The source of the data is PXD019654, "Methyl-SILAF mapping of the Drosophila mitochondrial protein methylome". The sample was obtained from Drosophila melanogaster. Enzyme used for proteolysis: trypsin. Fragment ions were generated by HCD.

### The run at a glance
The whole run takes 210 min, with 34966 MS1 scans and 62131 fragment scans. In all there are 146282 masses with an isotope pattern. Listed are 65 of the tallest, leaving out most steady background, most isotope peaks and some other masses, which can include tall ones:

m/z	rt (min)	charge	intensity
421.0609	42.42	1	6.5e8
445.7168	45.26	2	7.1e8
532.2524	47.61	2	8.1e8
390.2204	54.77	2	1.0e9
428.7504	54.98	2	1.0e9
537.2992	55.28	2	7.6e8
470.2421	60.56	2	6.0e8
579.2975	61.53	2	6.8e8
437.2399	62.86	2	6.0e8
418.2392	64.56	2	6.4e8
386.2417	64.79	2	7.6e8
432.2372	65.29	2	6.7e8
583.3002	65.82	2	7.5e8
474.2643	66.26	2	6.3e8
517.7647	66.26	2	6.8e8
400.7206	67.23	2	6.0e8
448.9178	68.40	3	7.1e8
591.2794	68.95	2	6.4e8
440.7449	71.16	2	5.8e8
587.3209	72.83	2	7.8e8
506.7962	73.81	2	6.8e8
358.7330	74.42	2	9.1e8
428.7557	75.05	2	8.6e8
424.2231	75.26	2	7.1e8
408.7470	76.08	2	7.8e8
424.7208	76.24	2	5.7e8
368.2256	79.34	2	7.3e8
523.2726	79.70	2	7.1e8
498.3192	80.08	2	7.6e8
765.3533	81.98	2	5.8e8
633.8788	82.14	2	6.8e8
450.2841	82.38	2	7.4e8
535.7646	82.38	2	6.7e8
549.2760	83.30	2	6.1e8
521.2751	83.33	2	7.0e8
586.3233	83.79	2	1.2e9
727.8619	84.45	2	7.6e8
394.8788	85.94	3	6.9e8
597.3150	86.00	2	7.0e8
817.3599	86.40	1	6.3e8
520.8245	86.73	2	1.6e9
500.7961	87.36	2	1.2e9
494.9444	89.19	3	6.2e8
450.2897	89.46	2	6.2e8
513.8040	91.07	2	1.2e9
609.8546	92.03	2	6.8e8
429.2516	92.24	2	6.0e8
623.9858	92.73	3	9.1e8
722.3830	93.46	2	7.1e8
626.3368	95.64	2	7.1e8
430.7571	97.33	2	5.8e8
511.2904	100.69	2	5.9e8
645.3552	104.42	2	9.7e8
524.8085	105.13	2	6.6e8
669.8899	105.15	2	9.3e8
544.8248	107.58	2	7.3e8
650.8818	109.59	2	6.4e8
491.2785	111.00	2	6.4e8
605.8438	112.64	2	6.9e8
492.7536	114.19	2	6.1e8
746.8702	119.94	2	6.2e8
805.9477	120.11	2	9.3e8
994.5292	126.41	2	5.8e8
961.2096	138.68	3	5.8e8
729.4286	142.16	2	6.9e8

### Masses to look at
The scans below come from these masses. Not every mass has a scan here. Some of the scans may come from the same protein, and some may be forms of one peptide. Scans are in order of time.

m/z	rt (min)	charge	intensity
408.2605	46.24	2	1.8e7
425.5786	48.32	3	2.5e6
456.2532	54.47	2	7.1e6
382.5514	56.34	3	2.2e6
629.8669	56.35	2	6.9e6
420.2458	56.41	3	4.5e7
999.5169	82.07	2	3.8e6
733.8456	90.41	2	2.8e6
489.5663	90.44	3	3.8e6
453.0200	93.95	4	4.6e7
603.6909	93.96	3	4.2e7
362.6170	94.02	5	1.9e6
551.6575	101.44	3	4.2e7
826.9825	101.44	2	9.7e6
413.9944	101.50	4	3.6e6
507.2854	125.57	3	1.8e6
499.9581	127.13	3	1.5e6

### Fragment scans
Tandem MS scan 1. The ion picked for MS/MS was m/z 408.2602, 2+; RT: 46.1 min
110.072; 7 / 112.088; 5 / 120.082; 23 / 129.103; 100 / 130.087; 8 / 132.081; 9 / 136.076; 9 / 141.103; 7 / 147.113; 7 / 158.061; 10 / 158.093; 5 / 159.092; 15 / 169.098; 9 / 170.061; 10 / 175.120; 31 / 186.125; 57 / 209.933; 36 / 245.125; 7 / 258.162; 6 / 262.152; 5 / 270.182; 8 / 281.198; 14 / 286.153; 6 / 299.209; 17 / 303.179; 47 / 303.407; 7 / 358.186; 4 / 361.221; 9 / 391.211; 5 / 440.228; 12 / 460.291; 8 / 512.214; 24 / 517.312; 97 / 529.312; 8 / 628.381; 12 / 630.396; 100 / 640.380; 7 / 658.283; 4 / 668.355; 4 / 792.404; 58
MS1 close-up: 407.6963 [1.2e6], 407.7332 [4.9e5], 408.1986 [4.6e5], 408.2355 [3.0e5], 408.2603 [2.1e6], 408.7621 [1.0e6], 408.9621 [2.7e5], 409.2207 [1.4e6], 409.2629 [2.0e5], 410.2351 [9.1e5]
Matches:
#1 GKIGVVSR: 0.99
Source protein: Succinate--CoA ligase [ADP/GDP-forming] subunit alpha, mitochondrial (Scsalpha1, Q94522)
Fragment assignments: 175.12 -> y1 | 262.15 -> y2 | 361.22 -> y3 | 460.29 -> y4 | 517.31 -> y5 | 630.40 -> y6 | 186.13 -> b2 | 299.21 -> b3 | 158.09 -> y1-NH3 | 245.13 -> y2-NH3 | 169.10 -> b2-NH3 | 281.20 -> b3-H2O | 270.18 -> int IGV | 112.09 -> imm R-NH3

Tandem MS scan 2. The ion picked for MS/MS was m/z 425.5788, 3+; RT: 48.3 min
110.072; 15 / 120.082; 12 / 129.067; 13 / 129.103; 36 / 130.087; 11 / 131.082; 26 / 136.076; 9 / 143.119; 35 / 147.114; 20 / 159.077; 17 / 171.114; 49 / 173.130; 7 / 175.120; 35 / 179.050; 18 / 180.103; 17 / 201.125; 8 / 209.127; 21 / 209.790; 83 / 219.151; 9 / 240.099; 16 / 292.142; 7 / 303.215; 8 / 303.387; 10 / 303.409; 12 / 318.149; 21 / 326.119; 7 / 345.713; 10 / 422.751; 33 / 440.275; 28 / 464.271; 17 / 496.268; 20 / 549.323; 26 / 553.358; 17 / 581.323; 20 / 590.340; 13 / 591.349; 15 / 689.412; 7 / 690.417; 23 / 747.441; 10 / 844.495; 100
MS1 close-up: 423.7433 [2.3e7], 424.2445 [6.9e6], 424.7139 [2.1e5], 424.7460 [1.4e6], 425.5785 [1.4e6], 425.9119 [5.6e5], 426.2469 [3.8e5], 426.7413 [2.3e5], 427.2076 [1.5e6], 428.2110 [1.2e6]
Matches:
#1 IGIM(+15.99)PGHIHKR: 0.99
Source protein: Succinate--CoA ligase [ADP/GDP-forming] subunit alpha, mitochondrial (Scsalpha1, Q94522)
Fragment assignments: 175.12 -> y1 | 303.22 -> y2 | 440.28 -> y3 | 553.36 -> y4 | 690.42 -> y5 | 345.71 -> y5++ | 747.44 -> y6 | 844.50 -> y7 | 422.75 -> y7++ | 496.27 -> y8++ | 581.32 -> y10++ | 171.11 -> b2 | 464.27 -> y8-CH4SO++ | 549.32 -> y10-CH4SO++ | 143.12 -> a2 | 292.14 -> int PGH | 318.15 -> int GIM(+15.99) | 110.07 -> imm H

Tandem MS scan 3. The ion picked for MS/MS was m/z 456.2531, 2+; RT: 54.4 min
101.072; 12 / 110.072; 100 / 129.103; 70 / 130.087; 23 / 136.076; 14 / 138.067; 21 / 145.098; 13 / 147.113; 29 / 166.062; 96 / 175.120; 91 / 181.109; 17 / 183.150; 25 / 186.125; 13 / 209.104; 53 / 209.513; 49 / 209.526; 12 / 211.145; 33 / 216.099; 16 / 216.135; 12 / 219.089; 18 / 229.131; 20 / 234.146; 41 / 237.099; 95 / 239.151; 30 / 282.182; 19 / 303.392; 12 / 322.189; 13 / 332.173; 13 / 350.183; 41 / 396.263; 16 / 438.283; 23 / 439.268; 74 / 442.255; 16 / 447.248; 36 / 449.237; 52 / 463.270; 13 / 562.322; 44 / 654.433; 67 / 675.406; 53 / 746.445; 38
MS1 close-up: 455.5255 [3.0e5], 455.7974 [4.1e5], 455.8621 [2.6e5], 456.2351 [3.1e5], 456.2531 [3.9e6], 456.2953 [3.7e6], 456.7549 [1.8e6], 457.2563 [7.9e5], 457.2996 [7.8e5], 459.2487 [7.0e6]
Matches:
#1 (+27.99)-HALISQSK: 0.90
Source protein: Succinate--CoA ligase [ADP/GDP-forming] subunit alpha, mitochondrial (Scsalpha1, Q94522)
Fragment assignments: 147.11 -> y1 | 234.15 -> y2 | 449.24 -> y4 | 562.32 -> y5 | 675.41 -> y6 | 746.45 -> y7 | 166.06 -> b1 | 237.10 -> b2 | 350.18 -> b3 | 463.27 -> b4 | 129.10 -> y1-H2O | 130.09 -> y1-NH3 | 216.14 -> y2-H2O | 219.09 -> b2-H2O | 332.17 -> b3-H2O | 138.07 -> a1 | 209.10 -> a2 | 322.19 -> a3 | 447.25 -> parent-H2O++ | 216.10 -> int SQ | 101.07 -> imm Q | 110.07 -> imm H

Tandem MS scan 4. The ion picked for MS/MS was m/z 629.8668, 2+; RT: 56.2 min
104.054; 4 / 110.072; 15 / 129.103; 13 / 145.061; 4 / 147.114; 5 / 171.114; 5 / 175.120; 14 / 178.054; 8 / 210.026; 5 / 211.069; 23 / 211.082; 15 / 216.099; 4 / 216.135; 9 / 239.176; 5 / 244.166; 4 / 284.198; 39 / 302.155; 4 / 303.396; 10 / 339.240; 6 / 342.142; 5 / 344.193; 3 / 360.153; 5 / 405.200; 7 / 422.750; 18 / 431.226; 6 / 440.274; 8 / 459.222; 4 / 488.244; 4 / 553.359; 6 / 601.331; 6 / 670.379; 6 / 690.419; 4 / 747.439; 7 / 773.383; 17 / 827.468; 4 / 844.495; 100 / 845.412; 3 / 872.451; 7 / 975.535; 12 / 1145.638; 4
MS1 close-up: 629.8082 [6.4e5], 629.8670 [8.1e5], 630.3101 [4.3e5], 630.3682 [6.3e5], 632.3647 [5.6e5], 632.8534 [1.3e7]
Against scan 2, the neutral mass is about 16.00 Da lighter. The peaks in common include that scan's b2, y1, y3, y4, y5, y6, y7 and y7++.
Matches:
#1 IGIMPGHIHKR: 0.99
Source protein: Succinate--CoA ligase [ADP/GDP-forming] subunit alpha, mitochondrial (Scsalpha1, Q94522)
Fragment assignments: 175.12 -> y1 | 440.27 -> y3 | 553.36 -> y4 | 690.42 -> y5 | 747.44 -> y6 | 844.50 -> y7 | 422.75 -> y7++ | 975.54 -> y8 | 1145.64 -> y10 | 171.11 -> b2 | 284.20 -> b3 | 827.47 -> y7-NH3 | 302.16 -> int GIM | 670.38 -> int PGHIHK | 104.05 -> imm M | 110.07 -> imm H

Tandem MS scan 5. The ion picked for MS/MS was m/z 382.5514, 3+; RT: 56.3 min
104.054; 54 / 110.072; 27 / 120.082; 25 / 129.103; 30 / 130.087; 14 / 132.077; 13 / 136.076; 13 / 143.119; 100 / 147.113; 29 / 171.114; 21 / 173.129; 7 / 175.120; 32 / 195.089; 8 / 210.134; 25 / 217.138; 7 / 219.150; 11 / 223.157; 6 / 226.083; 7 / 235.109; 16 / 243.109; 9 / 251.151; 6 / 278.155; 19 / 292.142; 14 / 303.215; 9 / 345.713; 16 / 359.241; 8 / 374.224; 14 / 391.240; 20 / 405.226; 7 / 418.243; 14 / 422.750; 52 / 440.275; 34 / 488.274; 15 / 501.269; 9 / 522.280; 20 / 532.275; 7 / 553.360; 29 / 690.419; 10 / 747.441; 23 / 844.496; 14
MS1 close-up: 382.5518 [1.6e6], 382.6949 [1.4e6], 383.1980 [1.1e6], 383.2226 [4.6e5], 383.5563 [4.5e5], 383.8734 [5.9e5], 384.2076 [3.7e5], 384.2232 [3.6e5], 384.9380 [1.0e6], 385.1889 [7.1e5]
Compared with scan 4, the neutral mass is about 113.09 Da lighter. The two peak together, so the shorter may have broken off the longer in the ion source. The peaks in common include that scan's y1, y3, y4, y5, y6, y7 and y7++. Moved by the same mass: that scan's b3 to 171.11 (b2 here).
Matches:
#1 GIMPGHIHKR: 0.99
Source protein: Succinate--CoA ligase [ADP/GDP-forming] subunit alpha, mitochondrial (Scsalpha1, Q94522)
Fragment assignments: 175.12 -> y1 | 303.22 -> y2 | 440.28 -> y3 | 553.36 -> y4 | 690.42 -> y5 | 345.71 -> y5++ | 747.44 -> y6 | 374.22 -> y6++ | 844.50 -> y7 | 422.75 -> y7++ | 488.27 -> y8++ | 171.11 -> b2 | 143.12 -> a2 | 195.09 -> int GH | 223.16 -> int HI-CO | 251.15 -> int HI | 292.14 -> int PGH | 405.23 -> int PGHI | 104.05 -> imm M | 110.07 -> imm H

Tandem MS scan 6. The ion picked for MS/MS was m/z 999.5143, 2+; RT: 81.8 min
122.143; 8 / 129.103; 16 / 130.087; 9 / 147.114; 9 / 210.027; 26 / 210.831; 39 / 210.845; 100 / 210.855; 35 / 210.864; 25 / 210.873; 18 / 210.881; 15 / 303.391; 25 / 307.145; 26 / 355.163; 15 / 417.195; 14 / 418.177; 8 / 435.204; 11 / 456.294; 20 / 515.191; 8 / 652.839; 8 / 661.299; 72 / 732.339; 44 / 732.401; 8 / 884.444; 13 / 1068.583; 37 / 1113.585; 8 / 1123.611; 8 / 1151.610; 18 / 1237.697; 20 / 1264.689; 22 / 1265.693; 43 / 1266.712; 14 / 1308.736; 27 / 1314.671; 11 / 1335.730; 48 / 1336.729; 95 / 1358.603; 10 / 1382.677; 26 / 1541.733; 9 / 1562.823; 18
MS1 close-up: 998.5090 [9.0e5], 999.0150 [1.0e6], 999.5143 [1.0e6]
Matches:
#1 SRLVGPNC(+57.02)PGIIAPEQC(+57.02)K selected as M+2: 0.90
Source protein: Succinate--CoA ligase [ADP/GDP-forming] subunit alpha, mitochondrial (Scsalpha1, Q94522)
Fragment assignments: 147.11 -> y1 | 307.15 -> y2 | 435.20 -> y3 | 661.30 -> y5 | 732.34 -> y6 | 456.29 -> b4 | 884.44 -> b8 | 1151.61 -> b11 | 1264.69 -> b12 | 1335.73 -> b13 | 129.10 -> y1-H2O | 130.09 -> y1-NH3 | 417.20 -> y3-H2O | 418.18 -> y3-NH3 | 1123.61 -> a11 | 355.16 -> int PEQ | 515.19 -> int PEQC(+57.02) | 1265.69 -> b12 isotope | 1336.73 -> b13 isotope

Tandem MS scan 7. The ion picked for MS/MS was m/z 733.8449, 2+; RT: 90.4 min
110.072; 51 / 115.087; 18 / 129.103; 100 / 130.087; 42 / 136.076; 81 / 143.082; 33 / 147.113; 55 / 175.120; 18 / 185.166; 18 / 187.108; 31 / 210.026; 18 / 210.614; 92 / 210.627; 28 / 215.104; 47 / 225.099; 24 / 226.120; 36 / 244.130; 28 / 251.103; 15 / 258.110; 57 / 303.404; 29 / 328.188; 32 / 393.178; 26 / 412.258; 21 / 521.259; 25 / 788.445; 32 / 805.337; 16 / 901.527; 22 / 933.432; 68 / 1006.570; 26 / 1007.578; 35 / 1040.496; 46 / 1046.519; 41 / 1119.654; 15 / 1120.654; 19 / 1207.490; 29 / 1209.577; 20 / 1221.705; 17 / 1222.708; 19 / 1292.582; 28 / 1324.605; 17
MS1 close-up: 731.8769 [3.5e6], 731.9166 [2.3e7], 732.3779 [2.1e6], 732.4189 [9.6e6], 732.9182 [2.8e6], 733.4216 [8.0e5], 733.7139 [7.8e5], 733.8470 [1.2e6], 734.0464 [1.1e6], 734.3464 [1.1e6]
Matches:
#1 AADYLTEYNSGIK + a sodium ion in place of a proton (+21.982 Da) (site open): 0.90
Source protein: Succinate--CoA ligase [ADP/GDP-forming] subunit alpha, mitochondrial (Scsalpha1, Q94522)
Fragment assignments: 147.11 -> y1 | 933.43 -> y8 | 1046.52 -> y9 | 1209.58 -> y10 | 1324.61 -> y11 | 143.08 -> b2 | 258.11 -> b3 | 1207.49 -> b11 | 129.10 -> y1-H2O | 130.09 -> y1-NH3 | 115.09 -> a2 | 136.08 -> imm Y

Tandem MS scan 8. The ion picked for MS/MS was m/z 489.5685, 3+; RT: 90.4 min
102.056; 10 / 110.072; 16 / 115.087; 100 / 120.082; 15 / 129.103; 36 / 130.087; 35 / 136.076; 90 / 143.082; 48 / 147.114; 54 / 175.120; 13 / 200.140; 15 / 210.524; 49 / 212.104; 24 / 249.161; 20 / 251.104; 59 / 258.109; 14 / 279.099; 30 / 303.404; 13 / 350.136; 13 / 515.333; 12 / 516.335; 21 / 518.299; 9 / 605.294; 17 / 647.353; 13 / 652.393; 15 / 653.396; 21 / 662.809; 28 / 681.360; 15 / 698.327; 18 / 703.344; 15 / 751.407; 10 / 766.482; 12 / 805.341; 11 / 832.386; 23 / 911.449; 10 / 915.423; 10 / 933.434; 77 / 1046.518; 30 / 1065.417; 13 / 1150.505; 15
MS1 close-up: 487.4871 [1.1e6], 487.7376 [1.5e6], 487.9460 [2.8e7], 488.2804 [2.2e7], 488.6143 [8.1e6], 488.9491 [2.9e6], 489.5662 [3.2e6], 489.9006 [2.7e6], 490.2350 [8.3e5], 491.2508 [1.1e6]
Same neutral mass as scan 7, at another charge and at about the same time. Shared peaks include scan 7's b2, b3, y1, y8 and y9.
Matches:
#1 AADYLTEYNSGIK + a sodium ion in place of a proton (+21.982 Da) (site open): 0.90
Source protein: Succinate--CoA ligase [ADP/GDP-forming] subunit alpha, mitochondrial (Scsalpha1, Q94522)
Fragment assignments: 147.11 -> y1 | 518.30 -> y5 | 681.36 -> y6 | 832.39 -> y7 | 933.43 -> y8 | 1046.52 -> y9 | 605.29 -> y10++ | 662.81 -> y11++ | 698.33 -> y12++ | 143.08 -> b2 | 258.11 -> b3 | 129.10 -> y1-H2O | 130.09 -> y1-NH3 | 915.42 -> y8-H2O | 115.09 -> a2 | 251.10 -> int DY-CO | 279.10 -> int DY | 350.14 -> int ADY | 136.08 -> imm Y

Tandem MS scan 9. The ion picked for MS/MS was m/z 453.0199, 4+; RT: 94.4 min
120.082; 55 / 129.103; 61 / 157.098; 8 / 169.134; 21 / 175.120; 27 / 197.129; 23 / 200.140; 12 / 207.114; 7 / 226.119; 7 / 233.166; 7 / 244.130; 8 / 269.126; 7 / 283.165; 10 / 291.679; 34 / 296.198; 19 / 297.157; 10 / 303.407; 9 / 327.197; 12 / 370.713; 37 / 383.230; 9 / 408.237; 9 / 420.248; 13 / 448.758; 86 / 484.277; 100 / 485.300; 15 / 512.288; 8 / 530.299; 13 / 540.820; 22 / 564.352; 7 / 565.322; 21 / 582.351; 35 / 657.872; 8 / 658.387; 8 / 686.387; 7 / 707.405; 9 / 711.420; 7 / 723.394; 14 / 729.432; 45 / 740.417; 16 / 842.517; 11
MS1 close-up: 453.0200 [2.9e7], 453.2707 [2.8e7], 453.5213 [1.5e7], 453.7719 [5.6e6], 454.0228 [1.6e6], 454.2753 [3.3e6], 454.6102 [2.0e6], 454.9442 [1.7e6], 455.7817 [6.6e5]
Matches:
#1 AKPVVSFIAGVSAPPGRR: 0.99
Source protein: Succinate--CoA ligase [ADP/GDP-forming] subunit alpha, mitochondrial (Scsalpha1, Q94522)
Fragment assignments: 175.12 -> y1 | 485.30 -> y4 | 327.20 -> y6++ | 740.42 -> y7 | 370.71 -> y7++ | 420.25 -> y8++ | 448.76 -> y9++ | 484.28 -> y10++ | 540.82 -> y11++ | 657.87 -> y13++ | 707.41 -> y14++ | 200.14 -> b2 | 729.43 -> b7 | 842.52 -> b8 | 711.42 -> b15++ | 565.32 -> y5-NH3 | 283.17 -> y5-NH3++ | 723.39 -> y7-NH3 | 564.35 -> b6-H2O | 129.10 -> int GV-CO | 157.10 -> int GV | 169.13 -> int PV-CO | 197.13 -> int PV | 226.12 -> int GVS-H2O | 244.13 -> int GVS | 296.20 -> int PVV | 383.23 -> int PVVS | 408.24 -> int PPGR | 530.30 -> int PVVSF | 120.08 -> imm F

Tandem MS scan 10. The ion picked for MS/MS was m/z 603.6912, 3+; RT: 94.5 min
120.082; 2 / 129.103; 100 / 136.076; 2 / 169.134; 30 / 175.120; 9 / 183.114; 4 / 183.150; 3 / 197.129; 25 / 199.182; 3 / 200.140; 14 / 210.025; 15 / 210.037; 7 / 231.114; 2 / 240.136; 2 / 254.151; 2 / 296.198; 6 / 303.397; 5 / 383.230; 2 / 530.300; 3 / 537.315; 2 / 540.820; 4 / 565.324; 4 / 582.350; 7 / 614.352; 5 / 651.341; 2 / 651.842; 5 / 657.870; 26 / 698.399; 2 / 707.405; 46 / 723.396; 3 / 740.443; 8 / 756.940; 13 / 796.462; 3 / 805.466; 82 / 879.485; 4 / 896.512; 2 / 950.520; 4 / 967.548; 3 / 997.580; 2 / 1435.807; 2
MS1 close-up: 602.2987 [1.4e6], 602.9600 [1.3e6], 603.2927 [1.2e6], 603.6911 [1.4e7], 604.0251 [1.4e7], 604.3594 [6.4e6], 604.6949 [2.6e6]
Same neutral mass as scan 9, at another charge and at about the same time. Recurring here: scan 9's b2, y1, y11++, y13++ and y14++.
Matches:
#1 AKPVVSFIAGVSAPPGRR: 0.99
Source protein: Succinate--CoA ligase [ADP/GDP-forming] subunit alpha, mitochondrial (Scsalpha1, Q94522)
Fragment assignments: 175.12 -> y1 | 896.51 -> y9 | 967.55 -> y10 | 540.82 -> y11++ | 657.87 -> y13++ | 707.41 -> y14++ | 756.94 -> y15++ | 805.47 -> y16++ | 537.32 -> y16+++ | 200.14 -> b2 | 723.40 -> y7-NH3 | 879.49 -> y9-NH3 | 950.52 -> y10-NH3 | 698.40 -> y14-H2O++ | 796.46 -> y16-H2O++ | 183.11 -> b2-NH3 | 169.13 -> int PV-CO | 197.13 -> int PV | 296.20 -> int PVV | 383.23 -> int PVVS | 530.30 -> int PVVSF | 120.08 -> imm F

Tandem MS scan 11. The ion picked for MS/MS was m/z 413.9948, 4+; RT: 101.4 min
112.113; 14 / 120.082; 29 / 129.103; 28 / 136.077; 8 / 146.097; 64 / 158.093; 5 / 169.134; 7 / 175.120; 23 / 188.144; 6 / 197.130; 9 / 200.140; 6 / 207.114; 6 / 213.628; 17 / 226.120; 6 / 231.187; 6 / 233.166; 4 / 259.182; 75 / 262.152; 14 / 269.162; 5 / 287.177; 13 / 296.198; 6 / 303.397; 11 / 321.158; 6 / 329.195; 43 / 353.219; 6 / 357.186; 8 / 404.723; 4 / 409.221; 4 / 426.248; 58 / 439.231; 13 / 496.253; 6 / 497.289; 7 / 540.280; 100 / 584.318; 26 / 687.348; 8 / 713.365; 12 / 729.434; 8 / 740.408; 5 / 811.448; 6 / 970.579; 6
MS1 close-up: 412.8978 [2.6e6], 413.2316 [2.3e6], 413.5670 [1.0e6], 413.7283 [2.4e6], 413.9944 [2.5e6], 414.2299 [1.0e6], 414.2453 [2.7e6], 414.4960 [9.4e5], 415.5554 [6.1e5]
Compared with scan 9, this peptide measures about 156.10 Da lighter. Shared peaks include that scan's b2, b7 and y1. Moved by the same mass: that scan's y4 to 329.20 (y3 here), y7 to 584.32 (y6 here).
Matches:
#1 AKPVVSFIAGVSAPPGR: 0.99
Source protein: Succinate--CoA ligase [ADP/GDP-forming] subunit alpha, mitochondrial (Scsalpha1, Q94522)
Fragment assignments: 175.12 -> y1 | 329.20 -> y3 | 426.25 -> y4 | 213.63 -> y4++ | 497.29 -> y5 | 584.32 -> y6 | 740.41 -> y8 | 811.45 -> y9 | 200.14 -> b2 | 729.43 -> b7 | 970.58 -> b10 | 158.09 -> y1-NH3 | 409.22 -> y4-NH3 | 296.20 -> int PVV | 120.08 -> imm F

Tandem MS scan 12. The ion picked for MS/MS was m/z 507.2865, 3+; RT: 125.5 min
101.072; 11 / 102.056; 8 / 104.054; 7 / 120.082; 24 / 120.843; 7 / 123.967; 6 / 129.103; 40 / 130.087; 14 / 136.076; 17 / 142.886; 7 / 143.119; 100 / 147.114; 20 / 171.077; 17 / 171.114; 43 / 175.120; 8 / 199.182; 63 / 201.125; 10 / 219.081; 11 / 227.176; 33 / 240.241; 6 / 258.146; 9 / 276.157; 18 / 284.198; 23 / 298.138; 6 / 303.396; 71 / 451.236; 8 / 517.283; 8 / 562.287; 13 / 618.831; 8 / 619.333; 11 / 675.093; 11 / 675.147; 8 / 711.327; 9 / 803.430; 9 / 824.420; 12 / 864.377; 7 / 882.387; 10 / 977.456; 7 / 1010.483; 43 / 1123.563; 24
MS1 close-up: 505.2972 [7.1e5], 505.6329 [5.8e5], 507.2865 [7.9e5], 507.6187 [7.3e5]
Matches:
#1 GIILIGEIGGVAEEK and a sodium ion in place of a proton (+21.982 Da), position not fixed by the fragments: 0.90
Source protein: Succinate--CoA ligase [ADP/GDP-forming] subunit alpha, mitochondrial (Scsalpha1, Q94522)
Fragment assignments: 147.11 -> y1 | 276.16 -> y2 | 711.33 -> y7 | 824.42 -> y8 | 1010.48 -> y10 | 1123.56 -> y11 | 562.29 -> y11++ | 618.83 -> y12++ | 171.11 -> b2 | 284.20 -> b3 | 129.10 -> y1-H2O | 130.09 -> y1-NH3 | 258.15 -> y2-H2O | 143.12 -> a2 | 199.18 -> int II-CO | 227.18 -> int II | 102.06 -> imm E | 619.33 -> y12++ isotope

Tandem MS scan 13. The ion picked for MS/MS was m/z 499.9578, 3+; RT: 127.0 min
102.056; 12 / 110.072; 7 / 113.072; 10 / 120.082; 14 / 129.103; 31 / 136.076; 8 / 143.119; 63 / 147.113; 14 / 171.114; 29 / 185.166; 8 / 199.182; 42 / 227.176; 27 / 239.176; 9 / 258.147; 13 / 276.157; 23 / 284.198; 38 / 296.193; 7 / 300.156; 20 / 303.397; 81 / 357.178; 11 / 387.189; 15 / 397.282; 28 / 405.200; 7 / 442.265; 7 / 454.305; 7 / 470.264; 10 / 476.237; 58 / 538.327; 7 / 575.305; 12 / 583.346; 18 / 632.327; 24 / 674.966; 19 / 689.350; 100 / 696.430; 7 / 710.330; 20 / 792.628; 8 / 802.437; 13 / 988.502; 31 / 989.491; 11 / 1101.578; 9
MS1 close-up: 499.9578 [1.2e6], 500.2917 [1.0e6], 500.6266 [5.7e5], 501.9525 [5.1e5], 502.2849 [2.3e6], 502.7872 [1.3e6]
Relative to scan 12, this peptide measures about 21.99 Da lighter. Recurring here: that scan's b2, b3, y1 and y2. Shifted by that mass: scan 12's y7 to 689.35, y8 to 802.44, y10 to 988.50, y11 to 1101.58.
Matches:
#1 GIILIGEIGGVAEEK: 0.99
Source protein: Succinate--CoA ligase [ADP/GDP-forming] subunit alpha, mitochondrial (Scsalpha1, Q94522)
Fragment assignments: 147.11 -> y1 | 276.16 -> y2 | 405.20 -> y3 | 476.24 -> y4 | 575.31 -> y5 | 632.33 -> y6 | 689.35 -> y7 | 802.44 -> y8 | 988.50 -> y10 | 1101.58 -> y11 | 171.11 -> b2 | 284.20 -> b3 | 397.28 -> b4 | 696.43 -> b7 | 129.10 -> y1-H2O | 258.15 -> y2-H2O | 387.19 -> y3-H2O | 143.12 -> a2 | 199.18 -> int II-CO | 227.18 -> int II | 300.16 -> int IGE | 357.18 -> int GEIG | 102.06 -> imm E

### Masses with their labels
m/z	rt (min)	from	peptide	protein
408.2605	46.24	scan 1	GKIGVVSR	Scsalpha1
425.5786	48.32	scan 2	IGIM(+15.99)PGHIHKR	Scsalpha1
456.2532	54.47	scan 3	(+27.99)-HALISQSK	Scsalpha1
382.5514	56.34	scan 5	GIMPGHIHKR	Scsalpha1
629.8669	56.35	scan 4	IGIMPGHIHKR	Scsalpha1
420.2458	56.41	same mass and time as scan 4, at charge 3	IGIMPGHIHKR	Scsalpha1
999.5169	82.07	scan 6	SRLVGPNC(+57.02)PGIIAPEQC(+57.02)K selected as M+2	Scsalpha1
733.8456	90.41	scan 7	AADYLTEYNSGIK with a sodium ion in place of a proton (+21.982 Da) (unlocalised)	Scsalpha1
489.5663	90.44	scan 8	AADYLTEYNSGIK, carrying a sodium ion in place of a proton (+21.982 Da) at an undetermined site	Scsalpha1
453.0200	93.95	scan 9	AKPVVSFIAGVSAPPGRR	Scsalpha1
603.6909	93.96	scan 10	AKPVVSFIAGVSAPPGRR	Scsalpha1
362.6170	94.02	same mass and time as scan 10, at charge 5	AKPVVSFIAGVSAPPGRR	Scsalpha1
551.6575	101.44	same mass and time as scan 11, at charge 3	AKPVVSFIAGVSAPPGR	Scsalpha1
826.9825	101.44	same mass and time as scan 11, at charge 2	AKPVVSFIAGVSAPPGR	Scsalpha1
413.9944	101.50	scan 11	AKPVVSFIAGVSAPPGR	Scsalpha1
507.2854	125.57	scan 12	GIILIGEIGGVAEEK with a sodium ion in place of a proton (+21.982 Da); the site is not settled	Scsalpha1
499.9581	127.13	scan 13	GIILIGEIGGVAEEK	Scsalpha1

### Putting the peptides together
- Scans 1, 2, 3, 4, 5, 6, 7, 8, 9, 10, 11, 12 and 13: 9 peptides of Succinate--CoA ligase [ADP/GDP-forming] subunit alpha, mitochondrial (Scsalpha1, Q94522). These scans cover residues 139-183 and 233-278 of its 328 residues.